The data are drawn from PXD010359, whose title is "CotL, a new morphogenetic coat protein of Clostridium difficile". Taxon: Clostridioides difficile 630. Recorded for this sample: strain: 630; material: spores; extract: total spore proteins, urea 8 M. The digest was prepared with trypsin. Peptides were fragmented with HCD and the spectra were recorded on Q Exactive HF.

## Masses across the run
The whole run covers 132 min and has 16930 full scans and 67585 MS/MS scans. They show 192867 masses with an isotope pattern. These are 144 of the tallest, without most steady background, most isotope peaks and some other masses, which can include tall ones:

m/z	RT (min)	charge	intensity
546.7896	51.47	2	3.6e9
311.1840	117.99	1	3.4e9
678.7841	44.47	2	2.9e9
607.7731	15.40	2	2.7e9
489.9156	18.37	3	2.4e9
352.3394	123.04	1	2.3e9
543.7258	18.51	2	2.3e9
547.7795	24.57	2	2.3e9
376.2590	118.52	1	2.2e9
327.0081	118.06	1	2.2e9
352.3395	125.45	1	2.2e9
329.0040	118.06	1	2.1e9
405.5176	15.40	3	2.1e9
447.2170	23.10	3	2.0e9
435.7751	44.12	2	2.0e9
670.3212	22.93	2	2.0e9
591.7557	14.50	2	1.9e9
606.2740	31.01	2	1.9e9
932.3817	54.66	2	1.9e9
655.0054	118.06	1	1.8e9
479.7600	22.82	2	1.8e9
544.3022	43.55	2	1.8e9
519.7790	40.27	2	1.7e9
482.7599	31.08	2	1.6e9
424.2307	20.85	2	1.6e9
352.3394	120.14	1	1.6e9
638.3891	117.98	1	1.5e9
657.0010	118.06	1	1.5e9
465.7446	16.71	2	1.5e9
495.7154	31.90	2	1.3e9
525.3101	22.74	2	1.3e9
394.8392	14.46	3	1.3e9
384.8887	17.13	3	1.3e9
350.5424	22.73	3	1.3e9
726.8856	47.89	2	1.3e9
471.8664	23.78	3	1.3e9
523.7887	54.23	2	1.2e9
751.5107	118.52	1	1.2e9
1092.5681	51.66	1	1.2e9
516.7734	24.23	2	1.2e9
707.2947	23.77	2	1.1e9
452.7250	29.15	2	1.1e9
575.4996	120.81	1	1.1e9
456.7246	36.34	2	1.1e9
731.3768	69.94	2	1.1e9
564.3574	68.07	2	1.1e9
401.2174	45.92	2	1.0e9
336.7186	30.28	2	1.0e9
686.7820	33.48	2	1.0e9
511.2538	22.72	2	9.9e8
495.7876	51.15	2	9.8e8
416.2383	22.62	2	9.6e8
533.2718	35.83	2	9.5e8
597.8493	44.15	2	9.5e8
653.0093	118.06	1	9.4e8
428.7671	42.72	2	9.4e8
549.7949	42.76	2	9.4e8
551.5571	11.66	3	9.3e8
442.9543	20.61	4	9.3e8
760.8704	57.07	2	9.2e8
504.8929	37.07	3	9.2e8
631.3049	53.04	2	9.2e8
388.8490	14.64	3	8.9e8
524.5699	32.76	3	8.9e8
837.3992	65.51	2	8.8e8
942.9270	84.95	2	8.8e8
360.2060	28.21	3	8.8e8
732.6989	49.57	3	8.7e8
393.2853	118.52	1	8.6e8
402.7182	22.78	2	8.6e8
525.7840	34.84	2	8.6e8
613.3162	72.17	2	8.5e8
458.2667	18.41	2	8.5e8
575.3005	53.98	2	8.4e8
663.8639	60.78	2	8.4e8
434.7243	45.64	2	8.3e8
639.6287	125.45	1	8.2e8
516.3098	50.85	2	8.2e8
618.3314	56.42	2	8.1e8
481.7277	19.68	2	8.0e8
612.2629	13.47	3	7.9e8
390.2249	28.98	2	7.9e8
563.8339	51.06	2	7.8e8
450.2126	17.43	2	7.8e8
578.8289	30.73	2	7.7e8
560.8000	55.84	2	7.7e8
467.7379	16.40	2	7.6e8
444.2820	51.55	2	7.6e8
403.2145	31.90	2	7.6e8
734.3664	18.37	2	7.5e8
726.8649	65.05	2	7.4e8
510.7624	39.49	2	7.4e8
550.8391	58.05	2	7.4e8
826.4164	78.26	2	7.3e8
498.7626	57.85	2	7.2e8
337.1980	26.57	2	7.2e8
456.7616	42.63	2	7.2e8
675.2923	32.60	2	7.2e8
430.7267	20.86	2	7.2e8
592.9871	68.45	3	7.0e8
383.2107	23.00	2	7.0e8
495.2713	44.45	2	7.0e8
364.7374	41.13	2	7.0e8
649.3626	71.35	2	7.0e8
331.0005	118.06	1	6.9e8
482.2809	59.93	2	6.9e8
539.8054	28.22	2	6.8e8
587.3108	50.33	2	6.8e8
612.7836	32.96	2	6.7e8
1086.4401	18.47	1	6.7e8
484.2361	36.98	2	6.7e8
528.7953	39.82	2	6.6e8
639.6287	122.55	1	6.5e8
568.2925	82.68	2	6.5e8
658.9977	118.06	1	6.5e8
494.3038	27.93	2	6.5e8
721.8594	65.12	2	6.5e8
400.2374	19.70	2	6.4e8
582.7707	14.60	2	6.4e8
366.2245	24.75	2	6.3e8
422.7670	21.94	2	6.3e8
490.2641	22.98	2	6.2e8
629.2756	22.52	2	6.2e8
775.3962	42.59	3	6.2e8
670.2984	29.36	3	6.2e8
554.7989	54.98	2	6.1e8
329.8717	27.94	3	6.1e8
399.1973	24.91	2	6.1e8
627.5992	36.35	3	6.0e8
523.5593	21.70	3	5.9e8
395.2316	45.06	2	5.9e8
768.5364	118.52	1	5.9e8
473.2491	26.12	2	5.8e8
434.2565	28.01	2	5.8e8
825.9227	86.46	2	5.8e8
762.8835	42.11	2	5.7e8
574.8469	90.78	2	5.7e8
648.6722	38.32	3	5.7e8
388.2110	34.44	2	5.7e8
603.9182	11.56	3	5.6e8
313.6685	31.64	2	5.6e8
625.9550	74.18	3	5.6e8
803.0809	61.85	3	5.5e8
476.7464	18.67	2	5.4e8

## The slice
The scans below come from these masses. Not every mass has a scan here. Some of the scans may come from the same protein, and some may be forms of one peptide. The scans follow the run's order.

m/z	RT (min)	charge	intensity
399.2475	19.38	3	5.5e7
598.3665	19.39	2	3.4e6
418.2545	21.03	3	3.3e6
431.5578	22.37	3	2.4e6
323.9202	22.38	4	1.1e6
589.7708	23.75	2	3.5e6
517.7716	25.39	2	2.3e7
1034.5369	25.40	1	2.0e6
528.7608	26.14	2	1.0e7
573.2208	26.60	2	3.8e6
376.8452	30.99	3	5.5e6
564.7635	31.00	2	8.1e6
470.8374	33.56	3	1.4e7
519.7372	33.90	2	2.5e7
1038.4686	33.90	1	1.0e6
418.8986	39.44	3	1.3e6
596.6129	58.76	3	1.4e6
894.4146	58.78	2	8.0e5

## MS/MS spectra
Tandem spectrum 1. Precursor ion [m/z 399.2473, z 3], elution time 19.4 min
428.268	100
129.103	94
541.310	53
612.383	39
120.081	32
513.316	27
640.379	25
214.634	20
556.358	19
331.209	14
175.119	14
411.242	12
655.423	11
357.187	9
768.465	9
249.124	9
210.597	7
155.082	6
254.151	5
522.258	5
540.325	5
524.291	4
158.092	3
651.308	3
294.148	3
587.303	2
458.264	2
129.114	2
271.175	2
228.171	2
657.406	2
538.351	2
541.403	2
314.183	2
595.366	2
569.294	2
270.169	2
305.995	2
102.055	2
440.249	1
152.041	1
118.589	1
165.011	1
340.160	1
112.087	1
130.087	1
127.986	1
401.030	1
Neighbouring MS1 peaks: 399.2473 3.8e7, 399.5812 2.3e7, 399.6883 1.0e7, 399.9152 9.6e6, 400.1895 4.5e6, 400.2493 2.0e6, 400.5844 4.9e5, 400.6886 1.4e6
Proposed sequence: RAEAIVKPGVR, 0.99
Protein: Peptidase, M24 family (CD630_26130, Q182U6)
Peak labels:
428.268	100 "?"
129.103	94 "?"
541.310	53 "b5"
612.383	39 "a6"
120.081	32 "?"
513.316	27 "a5"
640.379	25 "b6"
214.634	20 "y4(2+)"
556.358	19 "y5"
331.209	14 "y3"
175.119	14 "y1"
411.242	12 "?"
655.423	11 "y6"
357.187	9 "b3"
768.465	9 "b7"
249.124	9 "?"
210.597	7 "?"
155.082	6 "internal PG"
254.151	5 "internal PGV"
522.258	5 "?"
540.325	5 "?"
524.291	4 "?"
158.092	3 "y1-NH3"
651.308	3 "?"
294.148	3 "?"
587.303	2 "?"
458.264	2 "?"
129.114	2 "a1"
271.175	2 "?"
228.171	2 "internal VK"
657.406	2 "?"
538.351	2 "?"
541.403	2 "?"
314.183	2 "y3-NH3"
595.366	2 "?"
569.294	2 "?"
270.169	2 "y5-NH3(2+)"
305.995	2 "?"
102.055	2 "imm E"
440.249	1 "?"
152.041	1 "?"
118.589	1 "?"
165.011	1 "?"
340.160	1 "b3-NH3"
112.087	1 "imm R-NH3"
130.087	1 "?"
127.986	1 "?"
401.030	1 "?"

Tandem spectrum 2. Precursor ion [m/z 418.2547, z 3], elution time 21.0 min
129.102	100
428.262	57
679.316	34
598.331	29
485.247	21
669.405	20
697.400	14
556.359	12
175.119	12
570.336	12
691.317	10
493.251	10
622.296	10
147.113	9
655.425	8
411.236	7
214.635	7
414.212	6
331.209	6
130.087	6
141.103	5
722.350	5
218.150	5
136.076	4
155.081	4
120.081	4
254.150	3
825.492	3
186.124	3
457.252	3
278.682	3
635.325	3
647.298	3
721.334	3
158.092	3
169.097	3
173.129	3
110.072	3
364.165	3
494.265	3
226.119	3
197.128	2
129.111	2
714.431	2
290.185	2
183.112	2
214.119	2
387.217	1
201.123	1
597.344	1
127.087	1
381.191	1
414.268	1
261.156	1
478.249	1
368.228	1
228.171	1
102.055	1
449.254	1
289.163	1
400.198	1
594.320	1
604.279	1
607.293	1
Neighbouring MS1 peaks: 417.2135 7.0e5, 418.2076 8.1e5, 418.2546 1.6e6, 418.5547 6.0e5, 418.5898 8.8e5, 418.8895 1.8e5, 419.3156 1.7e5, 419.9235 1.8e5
Proposed sequence: [Carbamidomethyl]-RAEAIVKPGVR, 0.45; alternatively RAE[Carbamidomethyl]AIVKPGVR, 0.20
Same sequence; the site is what is uncertain.
Protein: Peptidase, M24 family (CD630_26130, Q182U6), if the peptide is right
Peak labels for the leading candidate:
129.102	100 "?"
428.262	57 "y4"
679.316	34 "?"
598.331	29 "b5"
485.247	21 "b4"
669.405	20 "a6"
697.400	14 "b6"
556.359	12 "y5"
175.119	12 "y1"
570.336	12 "a5"
691.317	10 "?"
493.251	10 "?"
622.296	10 "?"
147.113	9 "?"
655.425	8 "y6"
411.236	7 "y4-NH3"
214.635	7 "y4(2+)"
414.212	6 "b3"
331.209	6 "y3"
130.087	6 "?"
141.103	5 "?"
722.350	5 "?"
218.150	5 "?"
136.076	4 "?"
155.081	4 "?"
120.081	4 "?"
254.150	3 "internal PGV"
825.492	3 "b7"
186.124	3 "?"
457.252	3 "a4"
278.682	3 "y5(2+)"
635.325	3 "?"
647.298	3 "?"
721.334	3 "?"
158.092	3 "y1-NH3"
169.097	3 "?"
173.129	3 "?"
110.072	3 "?"
364.165	3 "?"
494.265	3 "?"
226.119	3 "?"
197.128	2 "?"
129.111	2 "?"
714.431	2 "?"
290.185	2 "?"
183.112	2 "?"
214.119	2 "?"
387.217	1 "?"
201.123	1 "?"
597.344	1 "?"
127.087	1 "?"
381.191	1 "?"
414.268	1 "?"
261.156	1 "?"
478.249	1 "?"
368.228	1 "?"
228.171	1 "?"
102.055	1 "imm E"
449.254	1 "?"
289.163	1 "?"
400.198	1 "?"
594.320	1 "?"
604.279	1 "?"
607.293	1 "?"

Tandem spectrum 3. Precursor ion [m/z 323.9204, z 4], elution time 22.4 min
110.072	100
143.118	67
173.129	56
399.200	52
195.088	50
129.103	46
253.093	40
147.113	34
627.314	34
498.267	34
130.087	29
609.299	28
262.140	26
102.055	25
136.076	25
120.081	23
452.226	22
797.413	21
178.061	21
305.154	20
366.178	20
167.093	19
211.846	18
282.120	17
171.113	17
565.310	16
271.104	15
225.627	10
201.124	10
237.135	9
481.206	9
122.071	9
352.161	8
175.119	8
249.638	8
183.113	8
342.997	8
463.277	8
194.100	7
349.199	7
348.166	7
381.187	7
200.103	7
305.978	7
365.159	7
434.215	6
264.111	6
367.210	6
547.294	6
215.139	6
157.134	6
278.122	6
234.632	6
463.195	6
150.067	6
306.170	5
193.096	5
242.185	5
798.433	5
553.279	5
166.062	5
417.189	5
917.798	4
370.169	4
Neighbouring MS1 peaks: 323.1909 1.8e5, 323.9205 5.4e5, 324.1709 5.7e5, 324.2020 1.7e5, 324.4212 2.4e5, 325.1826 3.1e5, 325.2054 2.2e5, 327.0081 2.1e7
Proposed sequence: TGHSIGLEVHDK, 0.99
Protein: Peptidase, M24 family (CD630_26130, Q182U6)
Peak labels:
110.072	100 "imm H"
143.118	67 "?"
173.129	56 "?"
399.200	52 "y3"
195.088	50 "?"
129.103	46 "y1-H2O"
253.093	40 "?"
147.113	34 "y1"
627.314	34 "y5"
498.267	34 "y4"
130.087	29 "y1-NH3"
609.299	28 "y5-H2O"
262.140	26 "y2"
102.055	25 "imm E"
136.076	25 "?"
120.081	23 "?"
452.226	22 "?"
797.413	21 "y7"
178.061	21 "?"
305.154	20 "y5-H2O(2+)"
366.178	20 "internal EVH"
167.093	19 "?"
211.846	18 "?"
282.120	17 "internal GHS"
171.113	17 "?"
565.310	16 "?"
271.104	15 "?"
225.627	10 "?"
201.124	10 "?"
237.135	9 "?"
481.206	9 "internal EVHD"
122.071	9 "?"
352.161	8 "internal VHD"
175.119	8 "?"
249.638	8 "y4(2+)"
183.113	8 "?"
342.997	8 "?"
463.277	8 "?"
194.100	7 "?"
349.199	7 "?"
348.166	7 "internal EVH-H2O"
381.187	7 "y3-H2O"
200.103	7 "y3(2+)"
305.978	7 "?"
365.159	7 "b4-H2O"
434.215	6 "?"
264.111	6 "internal GHS-H2O"
367.210	6 "?"
547.294	6 "?"
215.139	6 "?"
157.134	6 "?"
278.122	6 "b3-H2O"
234.632	6 "?"
463.195	6 "?"
150.067	6 "?"
306.170	5 "?"
193.096	5 "?"
242.185	5 "?"
798.433	5 "?"
553.279	5 "b6"
166.062	5 "?"
417.189	5 "?"
917.798	4 "?"
370.169	4 "?"

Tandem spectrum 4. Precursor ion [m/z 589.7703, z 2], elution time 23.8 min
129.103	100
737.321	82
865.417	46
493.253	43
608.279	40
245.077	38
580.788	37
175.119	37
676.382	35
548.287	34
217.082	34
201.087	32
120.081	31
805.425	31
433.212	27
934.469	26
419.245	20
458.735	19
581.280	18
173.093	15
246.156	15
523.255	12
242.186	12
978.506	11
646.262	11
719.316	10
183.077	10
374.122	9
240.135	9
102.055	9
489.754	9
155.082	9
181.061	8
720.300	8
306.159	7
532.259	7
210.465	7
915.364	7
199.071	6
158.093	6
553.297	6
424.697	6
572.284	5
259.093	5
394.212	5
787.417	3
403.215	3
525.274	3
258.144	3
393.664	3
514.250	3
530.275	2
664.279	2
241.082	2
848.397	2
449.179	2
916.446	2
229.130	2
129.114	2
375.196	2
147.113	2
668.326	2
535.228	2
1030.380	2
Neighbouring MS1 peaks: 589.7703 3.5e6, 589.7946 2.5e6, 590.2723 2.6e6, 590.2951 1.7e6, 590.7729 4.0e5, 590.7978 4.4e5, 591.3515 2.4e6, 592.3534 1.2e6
Proposed sequence: DEEEKELMR, 0.99
Protein: Peptidase, M24 family (CD630_26130, Q182U6)
Peak labels:
129.103	100 "?"
737.321	82 "?"
865.417	46 "?"
493.253	43 "?"
608.279	40 "?"
245.077	38 "b2"
580.788	37 "?"
175.119	37 "y1"
676.382	35 "y5"
548.287	34 "y4"
217.082	34 "a2"
201.087	32 "?"
120.081	31 "?"
805.425	31 "y6"
433.212	27 "?"
934.469	26 "y7"
419.245	20 "y3"
458.735	19 "y7-H2O(2+)"
581.280	18 "?"
173.093	15 "?"
246.156	15 "?"
523.255	12 "y8-H2O(2+)"
242.186	12 "?"
978.506	11 "?"
646.262	11 "?"
719.316	10 "?"
183.077	10 "?"
374.122	9 "b3"
240.135	9 "?"
102.055	9 "imm E"
489.754	9 "?"
155.082	9 "?"
181.061	8 "?"
720.300	8 "?"
306.159	7 "y2"
532.259	7 "y8(2+)"
210.465	7 "?"
915.364	7 "?"
199.071	6 "?"
158.093	6 "y1-NH3"
553.297	6 "?"
424.697	6 "?"
572.284	5 "?"
259.093	5 "?"
394.212	5 "y6-H2O(2+)"
787.417	3 "y6-H2O"
403.215	3 "y6(2+)"
525.274	3 "?"
258.144	3 "?"
393.664	3 "?"
514.250	3 "?"
530.275	2 "y4-H2O"
664.279	2 "?"
241.082	2 "?"
848.397	2 "?"
449.179	2 "?"
916.446	2 "?"
229.130	2 "?"
129.114	2 "imm R"
375.196	2 "?"
147.113	2 "?"
668.326	2 "?"
535.228	2 "?"
1030.380	2 "?"
Probable co-eluting peptide: EALKEDGFNR [z=2] - b2 201.09, y4 493.25, y5 608.28, y6 737.32, y7 865.42, y8 978.51

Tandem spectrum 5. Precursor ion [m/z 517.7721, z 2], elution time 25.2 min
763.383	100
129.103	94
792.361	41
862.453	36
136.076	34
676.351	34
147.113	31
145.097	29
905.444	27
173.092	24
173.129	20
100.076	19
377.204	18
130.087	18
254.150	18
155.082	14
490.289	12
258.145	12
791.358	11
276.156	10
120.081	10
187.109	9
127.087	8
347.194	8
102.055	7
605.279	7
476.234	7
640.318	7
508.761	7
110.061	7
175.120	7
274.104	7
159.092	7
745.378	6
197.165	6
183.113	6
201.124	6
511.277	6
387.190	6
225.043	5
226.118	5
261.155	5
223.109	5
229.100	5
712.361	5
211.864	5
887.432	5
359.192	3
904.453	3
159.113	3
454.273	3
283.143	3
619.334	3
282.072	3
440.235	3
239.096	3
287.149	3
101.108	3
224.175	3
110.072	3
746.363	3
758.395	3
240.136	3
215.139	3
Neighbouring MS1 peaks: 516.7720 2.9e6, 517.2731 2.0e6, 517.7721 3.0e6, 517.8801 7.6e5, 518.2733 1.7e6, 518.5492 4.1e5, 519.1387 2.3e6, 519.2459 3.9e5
Proposed sequence: ATVSGELTEK, 0.99
Protein: Peptidase, M24 family (CD630_26130, Q182U6)
Peak labels:
763.383	100 "y7"
129.103	94 "y1-H2O"
792.361	41 "?"
862.453	36 "y8"
136.076	34 "?"
676.351	34 "y6"
147.113	31 "y1"
145.097	29 "a2"
905.444	27 "?"
173.092	24 "b2"
173.129	20 "internal TV-CO"
100.076	19 "?"
377.204	18 "y3"
130.087	18 "y1-NH3"
254.150	18 "b3-H2O"
155.082	14 "b2-H2O"
490.289	12 "y4"
258.145	12 "y2-H2O"
791.358	11 "?"
276.156	10 "y2"
120.081	10 "?"
187.109	9 "internal VS"
127.087	8 "?"
347.194	8 "?"
102.055	7 "imm E"
605.279	7 "?"
476.234	7 "?"
640.318	7 "?"
508.761	7 "?"
110.061	7 "?"
175.120	7 "?"
274.104	7 "internal SGE"
159.092	7 "?"
745.378	6 "y7-H2O"
197.165	6 "?"
183.113	6 "internal TV-H2O"
201.124	6 "internal TV"
511.277	6 "?"
387.190	6 "internal SGEL"
225.043	5 "?"
226.118	5 "?"
261.155	5 "?"
223.109	5 "?"
229.100	5 "?"
712.361	5 "?"
211.864	5 "?"
887.432	5 "?"
359.192	3 "b4"
904.453	3 "?"
159.113	3 "internal VS-CO"
454.273	3 "?"
283.143	3 "?"
619.334	3 "y5"
282.072	3 "?"
440.235	3 "?"
239.096	3 "?"
287.149	3 "?"
101.108	3 "imm K"
224.175	3 "?"
110.072	3 "?"
746.363	3 "y7-NH3"
758.395	3 "?"
240.136	3 "?"
215.139	3 "internal LT"
Probable co-eluting peptide: KLWEEAEK [z=2] - y3 347.19, y4 476.23, y5 605.28, y6 791.36

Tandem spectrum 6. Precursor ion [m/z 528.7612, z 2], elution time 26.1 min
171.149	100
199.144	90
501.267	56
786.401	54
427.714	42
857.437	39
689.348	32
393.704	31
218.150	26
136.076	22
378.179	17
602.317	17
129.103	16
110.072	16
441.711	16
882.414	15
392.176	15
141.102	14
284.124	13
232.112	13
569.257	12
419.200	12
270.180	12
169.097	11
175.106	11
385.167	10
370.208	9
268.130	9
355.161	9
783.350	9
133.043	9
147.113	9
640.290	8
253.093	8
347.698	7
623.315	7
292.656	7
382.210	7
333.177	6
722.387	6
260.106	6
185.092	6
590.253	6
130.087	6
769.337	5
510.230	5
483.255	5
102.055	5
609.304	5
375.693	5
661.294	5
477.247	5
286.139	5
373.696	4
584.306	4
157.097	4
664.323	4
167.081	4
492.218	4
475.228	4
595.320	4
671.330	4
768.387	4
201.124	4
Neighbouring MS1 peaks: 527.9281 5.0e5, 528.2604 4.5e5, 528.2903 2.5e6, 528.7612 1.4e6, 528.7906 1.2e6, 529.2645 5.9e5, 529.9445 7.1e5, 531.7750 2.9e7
Proposed sequence: HDKEIC[Carbamidomethyl]VVG, 0.70
Protein: Peptidase, M24 family (CD630_26130, Q182U6), if the peptide is right
Peak labels:
171.149	100 "?"
199.144	90 "?"
501.267	56 "?"
786.401	54 "?"
427.714	42 "?"
857.437	39 "?"
689.348	32 "?"
393.704	31 "?"
218.150	26 "?"
136.076	22 "?"
378.179	17 "?"
602.317	17 "?"
129.103	16 "?"
110.072	16 "imm H"
441.711	16 "b7(2+)"
882.414	15 "b7"
392.176	15 "b6(2+)"
141.102	14 "?"
284.124	13 "?"
232.112	13 "?"
569.257	12 "?"
419.200	12 "?"
270.180	12 "?"
169.097	11 "?"
175.106	11 "y2"
385.167	10 "?"
370.208	9 "?"
268.130	9 "?"
355.161	9 "?"
783.350	9 "b6"
133.043	9 "imm C(cam)"
147.113	9 "?"
640.290	8 "?"
253.093	8 "b2"
347.698	7 "?"
623.315	7 "b5"
292.656	7 "?"
382.210	7 "?"
333.177	6 "?"
722.387	6 "?"
260.106	6 "?"
185.092	6 "?"
590.253	6 "?"
130.087	6 "?"
769.337	5 "?"
510.230	5 "b4"
483.255	5 "?"
102.055	5 "imm E"
609.304	5 "?"
375.693	5 "?"
661.294	5 "?"
477.247	5 "?"
286.139	5 "?"
373.696	4 "?"
584.306	4 "?"
157.097	4 "y2-H2O"
664.323	4 "?"
167.081	4 "?"
492.218	4 "b4-H2O"
475.228	4 "?"
595.320	4 "a5"
671.330	4 "?"
768.387	4 "?"
201.124	4 "?"
Probable co-eluting peptide: VVAPSTPADAK [z=2] - y1 147.11, b2 199.14, y2 218.15, b3 270.18, y3 333.18, y5 501.27, y6 602.32, y7 689.35, y8 786.40, y9 857.44

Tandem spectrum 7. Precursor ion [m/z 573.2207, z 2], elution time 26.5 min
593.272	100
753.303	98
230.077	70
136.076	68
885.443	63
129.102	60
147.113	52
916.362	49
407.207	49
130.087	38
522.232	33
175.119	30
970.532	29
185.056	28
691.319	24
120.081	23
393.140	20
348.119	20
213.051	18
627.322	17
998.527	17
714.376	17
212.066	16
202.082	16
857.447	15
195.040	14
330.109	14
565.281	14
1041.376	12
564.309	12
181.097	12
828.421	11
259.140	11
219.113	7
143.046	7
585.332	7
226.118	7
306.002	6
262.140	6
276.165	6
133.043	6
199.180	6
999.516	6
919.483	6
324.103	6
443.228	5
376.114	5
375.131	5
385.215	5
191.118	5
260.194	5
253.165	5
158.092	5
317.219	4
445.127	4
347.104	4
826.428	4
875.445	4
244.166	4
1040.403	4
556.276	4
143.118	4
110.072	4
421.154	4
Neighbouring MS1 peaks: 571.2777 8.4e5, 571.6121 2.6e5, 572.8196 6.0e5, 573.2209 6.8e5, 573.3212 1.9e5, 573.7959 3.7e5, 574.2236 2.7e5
Proposed sequence: DNYC[Carbamidomethyl]ADMTR, 0.99
Protein: Peptidase, M24 family (CD630_26130, Q182U6)
Peak labels:
593.272	100 "y5"
753.303	98 "y6"
230.077	70 "b2"
136.076	68 "imm Y"
885.443	63 "?"
129.102	60 "?"
147.113	52 "?"
916.362	49 "y7"
407.207	49 "y3"
130.087	38 "?"
522.232	33 "y4"
175.119	30 "y1"
970.532	29 "?"
185.056	28 "?"
691.319	24 "?"
120.081	23 "?"
393.140	20 "b3"
348.119	20 "?"
213.051	18 "b2-NH3"
627.322	17 "?"
998.527	17 "?"
714.376	17 "?"
212.066	16 "b2-H2O"
202.082	16 "a2"
857.447	15 "?"
195.040	14 "?"
330.109	14 "?"
565.281	14 "?"
1041.376	12 "?"
564.309	12 "?"
181.097	12 "?"
828.421	11 "?"
259.140	11 "y2-NH3"
219.113	7 "?"
143.046	7 "?"
585.332	7 "?"
226.118	7 "?"
306.002	6 "?"
262.140	6 "?"
276.165	6 "y2"
133.043	6 "imm C(cam)"
199.180	6 "?"
999.516	6 "?"
919.483	6 "?"
324.103	6 "internal YC[Carbamidomethyl]"
443.228	5 "?"
376.114	5 "b3-NH3"
375.131	5 "b3-H2O"
385.215	5 "?"
191.118	5 "?"
260.194	5 "?"
253.165	5 "?"
158.092	5 "y1-NH3"
317.219	4 "?"
445.127	4 "?"
347.104	4 "internal C[Carbamidomethyl]AD"
826.428	4 "?"
875.445	4 "?"
244.166	4 "?"
1040.403	4 "?"
556.276	4 "?"
143.118	4 "?"
110.072	4 "?"
421.154	4 "?"
Probable co-eluting peptide: LRDSIENGIK [z=2] - y1 147.11, y2 260.19, y3 317.22, b5 585.33, b6 714.38, b7 828.42, y8 875.45, b8 885.44, b9 998.53

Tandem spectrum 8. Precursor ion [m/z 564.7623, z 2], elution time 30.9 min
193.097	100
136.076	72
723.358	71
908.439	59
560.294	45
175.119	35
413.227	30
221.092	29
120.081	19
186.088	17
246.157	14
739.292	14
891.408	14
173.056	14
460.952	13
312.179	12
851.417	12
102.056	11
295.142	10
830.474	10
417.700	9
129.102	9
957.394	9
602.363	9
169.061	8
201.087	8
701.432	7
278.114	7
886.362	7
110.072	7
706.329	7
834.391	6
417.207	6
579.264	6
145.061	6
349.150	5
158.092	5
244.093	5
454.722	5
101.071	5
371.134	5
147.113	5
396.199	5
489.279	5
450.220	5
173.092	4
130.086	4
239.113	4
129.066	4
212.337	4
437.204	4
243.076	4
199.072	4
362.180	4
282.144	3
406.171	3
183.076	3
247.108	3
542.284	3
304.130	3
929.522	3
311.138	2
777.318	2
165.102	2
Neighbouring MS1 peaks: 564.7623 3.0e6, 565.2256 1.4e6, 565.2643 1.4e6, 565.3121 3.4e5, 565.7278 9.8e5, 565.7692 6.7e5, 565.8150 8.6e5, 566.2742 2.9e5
Proposed sequence: GYGQYFTHR, 0.99
Protein: Peptidase, M24 family (CD630_26130, Q182U6)
Peak labels:
193.097	100 "a2"
136.076	72 "imm Y"
723.358	71 "y5"
908.439	59 "y7"
560.294	45 "y4"
175.119	35 "y1"
413.227	30 "y3"
221.092	29 "b2"
120.081	19 "imm F"
186.088	17 "internal GQ"
246.157	14 "?"
739.292	14 "?"
891.408	14 "y7-NH3"
173.056	14 "?"
460.952	13 "?"
312.179	12 "y2"
851.417	12 "y6"
102.056	11 "?"
295.142	10 "?"
830.474	10 "?"
417.700	9 "y6-NH3(2+)"
129.102	9 "?"
957.394	9 "?"
602.363	9 "?"
169.061	8 "?"
201.087	8 "?"
701.432	7 "?"
278.114	7 "b3"
886.362	7 "?"
110.072	7 "imm H"
706.329	7 "y5-NH3"
834.391	6 "y6-NH3"
417.207	6 "y6-H2O(2+)"
579.264	6 "?"
145.061	6 "?"
349.150	5 "internal YGQ"
158.092	5 "y1-NH3"
244.093	5 "?"
454.722	5 "y7(2+)"
101.071	5 "imm Q"
371.134	5 "?"
147.113	5 "?"
396.199	5 "y3-NH3"
489.279	5 "?"
450.220	5 "?"
173.092	4 "?"
130.086	4 "?"
239.113	4 "internal TH"
129.066	4 "?"
212.337	4 "?"
437.204	4 "?"
243.076	4 "?"
199.072	4 "?"
362.180	4 "y5(2+)"
282.144	3 "?"
406.171	3 "b4"
183.076	3 "?"
247.108	3 "?"
542.284	3 "y4-H2O"
304.130	3 "?"
929.522	3 "?"
311.138	2 "internal YF"
777.318	2 "?"
165.102	2 "?"

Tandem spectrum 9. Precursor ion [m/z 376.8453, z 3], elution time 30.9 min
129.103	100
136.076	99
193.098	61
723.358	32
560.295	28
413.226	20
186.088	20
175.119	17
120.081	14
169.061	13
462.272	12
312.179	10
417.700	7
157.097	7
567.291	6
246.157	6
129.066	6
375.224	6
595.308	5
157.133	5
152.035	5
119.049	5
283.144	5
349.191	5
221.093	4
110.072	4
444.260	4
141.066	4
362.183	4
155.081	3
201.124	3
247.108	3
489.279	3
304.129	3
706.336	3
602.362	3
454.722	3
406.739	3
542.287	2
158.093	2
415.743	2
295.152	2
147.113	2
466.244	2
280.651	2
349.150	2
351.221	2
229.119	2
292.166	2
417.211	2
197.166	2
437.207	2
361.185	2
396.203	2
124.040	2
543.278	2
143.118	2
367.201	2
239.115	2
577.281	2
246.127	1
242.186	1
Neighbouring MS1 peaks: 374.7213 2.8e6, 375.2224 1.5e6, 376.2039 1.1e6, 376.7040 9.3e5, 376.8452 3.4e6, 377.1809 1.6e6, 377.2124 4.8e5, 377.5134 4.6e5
Same neutral mass as scan 8, in a different charge state and at about the same time. Shared peaks include that scan's b2, y1, y2, y3, y4, y5, y5(2+) and y7(2+).
Proposed sequence: GYGQYFTHR, 0.99
Protein: Peptidase, M24 family (CD630_26130, Q182U6)
Peak labels:
129.103	100 "?"
136.076	99 "imm Y"
193.098	61 "a2"
723.358	32 "y5"
560.295	28 "y4"
413.226	20 "y3"
186.088	20 "internal GQ"
175.119	17 "y1"
120.081	14 "imm F"
169.061	13 "?"
462.272	12 "?"
312.179	10 "y2"
417.700	7 "y6-NH3(2+)"
157.097	7 "?"
567.291	6 "?"
246.157	6 "?"
129.066	6 "?"
375.224	6 "?"
595.308	5 "?"
157.133	5 "?"
152.035	5 "?"
119.049	5 "?"
283.144	5 "?"
349.191	5 "?"
221.093	4 "b2"
110.072	4 "imm H"
444.260	4 "?"
141.066	4 "?"
362.183	4 "y5(2+)"
155.081	3 "?"
201.124	3 "?"
247.108	3 "?"
489.279	3 "?"
304.129	3 "?"
706.336	3 "y5-NH3"
602.362	3 "?"
454.722	3 "y7(2+)"
406.739	3 "?"
542.287	2 "y4-H2O"
158.093	2 "y1-NH3"
415.743	2 "?"
295.152	2 "y2-NH3"
147.113	2 "?"
466.244	2 "?"
280.651	2 "y4(2+)"
349.150	2 "internal YGQ"
351.221	2 "?"
229.119	2 "?"
292.166	2 "?"
417.211	2 "y6-H2O(2+)"
197.166	2 "?"
437.207	2 "?"
361.185	2 "?"
396.203	2 "y3-NH3"
124.040	2 "?"
543.278	2 "?"
143.118	2 "?"
367.201	2 "?"
239.115	2 "internal TH"
577.281	2 "?"
246.127	1 "?"
242.186	1 "?"

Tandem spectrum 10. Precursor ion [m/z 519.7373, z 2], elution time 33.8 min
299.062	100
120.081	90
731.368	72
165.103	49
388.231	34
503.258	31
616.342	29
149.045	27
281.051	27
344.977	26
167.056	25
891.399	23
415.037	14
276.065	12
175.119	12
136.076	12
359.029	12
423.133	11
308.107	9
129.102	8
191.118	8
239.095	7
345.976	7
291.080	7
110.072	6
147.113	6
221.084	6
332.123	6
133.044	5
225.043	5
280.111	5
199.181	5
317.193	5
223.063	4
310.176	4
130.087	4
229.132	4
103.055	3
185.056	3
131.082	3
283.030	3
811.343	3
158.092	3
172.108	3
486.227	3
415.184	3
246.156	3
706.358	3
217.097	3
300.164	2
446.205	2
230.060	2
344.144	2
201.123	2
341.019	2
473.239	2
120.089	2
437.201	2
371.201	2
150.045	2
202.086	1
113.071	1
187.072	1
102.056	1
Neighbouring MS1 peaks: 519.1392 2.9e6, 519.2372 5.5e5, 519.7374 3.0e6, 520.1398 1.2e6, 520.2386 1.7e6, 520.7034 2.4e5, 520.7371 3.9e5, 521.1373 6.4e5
Proposed sequence: FC[Carbamidomethyl]DIDAAAR, 0.99
Protein: Peptidase, M24 family (CD630_26130, Q182U6)
Peak labels:
299.062	100 "?"
120.081	90 "imm F"
731.368	72 "y7"
165.103	49 "?"
388.231	34 "y4"
503.258	31 "y5"
616.342	29 "y6"
149.045	27 "?"
281.051	27 "?"
344.977	26 "?"
167.056	25 "?"
891.399	23 "y8"
415.037	14 "?"
276.065	12 "internal C[Carbamidomethyl]D"
175.119	12 "y1"
136.076	12 "?"
359.029	12 "?"
423.133	11 "b3"
308.107	9 "b2"
129.102	8 "?"
191.118	8 "?"
239.095	7 "?"
345.976	7 "?"
291.080	7 "?"
110.072	6 "?"
147.113	6 "?"
221.084	6 "?"
332.123	6 "?"
133.044	5 "imm C(cam)"
225.043	5 "?"
280.111	5 "a2"
199.181	5 "?"
317.193	5 "y3"
223.063	4 "?"
310.176	4 "?"
130.087	4 "?"
229.132	4 "y2-NH3"
103.055	3 "?"
185.056	3 "?"
131.082	3 "?"
283.030	3 "?"
811.343	3 "?"
158.092	3 "y1-NH3"
172.108	3 "?"
486.227	3 "y5-NH3"
415.184	3 "internal DIDA"
246.156	3 "y2"
706.358	3 "?"
217.097	3 "?"
300.164	2 "y3-NH3"
446.205	2 "y8(2+)"
230.060	2 "?"
344.144	2 "internal DID"
201.123	2 "?"
341.019	2 "?"
473.239	2 "?"
120.089	2 "?"
437.201	2 "y8-H2O(2+)"
371.201	2 "y4-NH3"
150.045	2 "?"
202.086	1 "?"
113.071	1 "?"
187.072	1 "internal DA"
102.056	1 "?"

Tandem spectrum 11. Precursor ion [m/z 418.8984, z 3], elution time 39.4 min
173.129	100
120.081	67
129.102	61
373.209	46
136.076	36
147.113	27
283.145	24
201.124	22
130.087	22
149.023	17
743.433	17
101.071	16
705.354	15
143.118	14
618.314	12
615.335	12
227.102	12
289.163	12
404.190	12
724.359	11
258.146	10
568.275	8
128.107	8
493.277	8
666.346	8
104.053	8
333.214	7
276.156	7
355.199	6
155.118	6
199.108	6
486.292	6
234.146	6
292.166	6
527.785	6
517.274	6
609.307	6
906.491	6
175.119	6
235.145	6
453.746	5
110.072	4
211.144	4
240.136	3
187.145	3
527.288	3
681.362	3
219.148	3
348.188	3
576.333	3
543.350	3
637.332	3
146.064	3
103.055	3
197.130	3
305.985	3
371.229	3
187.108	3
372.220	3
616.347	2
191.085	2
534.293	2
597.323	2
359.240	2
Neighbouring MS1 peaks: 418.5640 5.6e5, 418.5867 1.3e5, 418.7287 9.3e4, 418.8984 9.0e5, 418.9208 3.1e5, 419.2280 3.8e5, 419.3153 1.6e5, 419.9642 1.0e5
Proposed sequence: TVFYKEIPEK isolated at M+1, 0.99
Protein: Peptidase, M24 family (CD630_26130, Q182U6)
Peak labels:
173.129	100 "a2"
120.081	67 "imm F"
129.102	61 "y1-H2O"
373.209	46 "y3"
136.076	36 "imm Y"
147.113	27 "y1"
283.145	24 "?"
201.124	22 "b2"
130.087	22 "y1-NH3"
149.023	17 "?"
743.433	17 "y6"
101.071	16 "?"
705.354	15 "?"
143.118	14 "?"
618.314	12 "?"
615.335	12 "y5"
227.102	12 "internal PE"
289.163	12 "?"
404.190	12 "?"
724.359	11 "?"
258.146	10 "y2-H2O"
568.275	8 "internal FYKE"
128.107	8 "?"
493.277	8 "?"
666.346	8 "?"
104.053	8 "?"
333.214	7 "?"
276.156	7 "y2"
355.199	6 "y3-H2O"
155.118	6 "?"
199.108	6 "internal PE-CO"
486.292	6 "y4"
234.146	6 "?"
292.166	6 "internal YK"
527.785	6 "y8(2+) M+1"
517.274	6 "?"
609.307	6 "?"
906.491	6 "y7"
175.119	6 "?"
235.145	6 "?"
453.746	5 "y7(2+)"
110.072	4 "?"
211.144	4 "internal IP"
240.136	3 "?"
187.145	3 "?"
527.288	3 "y8(2+)"
681.362	3 "?"
219.148	3 "?"
348.188	3 "?"
576.333	3 "?"
543.350	3 "?"
637.332	3 "?"
146.064	3 "?"
103.055	3 "?"
197.130	3 "?"
305.985	3 "?"
371.229	3 "internal KEI"
187.108	3 "y3(2+)"
372.220	3 "y6(2+)"
616.347	2 "?"
191.085	2 "?"
534.293	2 "internal YKEI"
597.323	2 "y5-H2O"
359.240	2 "?"

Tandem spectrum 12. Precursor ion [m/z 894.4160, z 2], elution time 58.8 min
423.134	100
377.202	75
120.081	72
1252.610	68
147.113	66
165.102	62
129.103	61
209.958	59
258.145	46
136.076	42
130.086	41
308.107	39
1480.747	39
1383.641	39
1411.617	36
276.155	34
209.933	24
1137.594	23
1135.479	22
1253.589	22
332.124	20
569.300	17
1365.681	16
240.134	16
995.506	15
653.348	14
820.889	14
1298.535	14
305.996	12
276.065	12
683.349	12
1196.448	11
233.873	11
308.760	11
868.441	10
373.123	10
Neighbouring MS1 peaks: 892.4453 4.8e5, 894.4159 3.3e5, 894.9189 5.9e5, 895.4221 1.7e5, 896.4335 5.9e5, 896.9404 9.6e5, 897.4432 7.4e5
Compared with scan 10, the neutral mass is about 749.36 Da heavier. Recurring here: that scan's b2 and b3. Shifted by that mass: that scan's y2 to 995.51 (y8 here), y4 to 1137.59 (y10 here), y5 to 1252.61 (y11 here), y6 to 1365.68 (y12 here), y7 to 1480.75 (y13 here).
Proposed sequence: FC[Carbamidomethyl]DIDAAARDYITEK, 0.99
Protein: Peptidase, M24 family (CD630_26130, Q182U6)
Peak labels:
423.134	100 "b3"
377.202	75 "y3"
120.081	72 "imm F"
1252.610	68 "y11"
147.113	66 "y1"
165.102	62 "?"
129.103	61 "y1-H2O"
209.958	59 "?"
258.145	46 "y2-H2O"
136.076	42 "imm Y"
130.086	41 "y1-NH3"
308.107	39 "b2"
1480.747	39 "y13"
1383.641	39 "a12"
1411.617	36 "b12"
276.155	34 "y2"
209.933	24 "?"
1137.594	23 "y10"
1135.479	22 "b10"
1253.589	22 "?"
332.124	20 "?"
569.300	17 "y10(2+)"
1365.681	16 "y12"
240.134	16 "?"
995.506	15 "y8"
653.348	14 "y5"
820.889	14 "y14(2+)"
1298.535	14 "b11"
305.996	12 "?"
276.065	12 "internal C[Carbamidomethyl]D"
683.349	12 "y12(2+)"
1196.448	11 "?"
233.873	11 "?"
308.760	11 "?"
868.441	10 "?"
373.123	10 "?"

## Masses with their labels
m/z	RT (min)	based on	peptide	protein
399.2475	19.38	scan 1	RAEAIVKPGVR	Peptidase, M24 family (Q182U6)
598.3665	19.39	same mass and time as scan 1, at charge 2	RAEAIVKPGVR	Peptidase, M24 family (Q182U6)
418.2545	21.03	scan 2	[Carbamidomethyl]-RAEAIVKPGVR (only a guess)	Peptidase, M24 family (Q182U6), if the peptide is right
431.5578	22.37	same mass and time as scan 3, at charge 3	TGHSIGLEVHDK	Peptidase, M24 family (Q182U6)
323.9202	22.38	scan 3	TGHSIGLEVHDK	Peptidase, M24 family (Q182U6)
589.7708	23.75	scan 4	DEEEKELMR	Peptidase, M24 family (Q182U6)
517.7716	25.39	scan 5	ATVSGELTEK	Peptidase, M24 family (Q182U6)
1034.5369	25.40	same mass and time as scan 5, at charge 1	ATVSGELTEK	Peptidase, M24 family (Q182U6)
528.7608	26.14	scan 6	HDKEIC[Carbamidomethyl]VVG (uncertain)	Peptidase, M24 family (Q182U6), if the peptide is right
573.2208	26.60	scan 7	DNYC[Carbamidomethyl]ADMTR	Peptidase, M24 family (Q182U6)
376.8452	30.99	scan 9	GYGQYFTHR	Peptidase, M24 family (Q182U6)
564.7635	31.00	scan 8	GYGQYFTHR	Peptidase, M24 family (Q182U6)
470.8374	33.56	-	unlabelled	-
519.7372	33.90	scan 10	FC[Carbamidomethyl]DIDAAAR	Peptidase, M24 family (Q182U6)
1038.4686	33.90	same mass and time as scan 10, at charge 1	FC[Carbamidomethyl]DIDAAAR	Peptidase, M24 family (Q182U6)
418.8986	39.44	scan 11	TVFYKEIPEK isolated at M+1	Peptidase, M24 family (Q182U6)
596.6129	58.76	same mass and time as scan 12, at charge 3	FC[Carbamidomethyl]DIDAAARDYITEK	Peptidase, M24 family (Q182U6)
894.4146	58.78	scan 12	FC[Carbamidomethyl]DIDAAARDYITEK	Peptidase, M24 family (Q182U6)

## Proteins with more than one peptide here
- Scans 1, 3, 4, 5, 7, 8, 9, 10, 11 and 12: 9 peptides of Peptidase, M24 family (CD630_26130, Q182U6). These scans cover residues 133-141, 156-165, 222-240 and 254-300 of its 358 residues. Scans 2 and 6 may belong here too.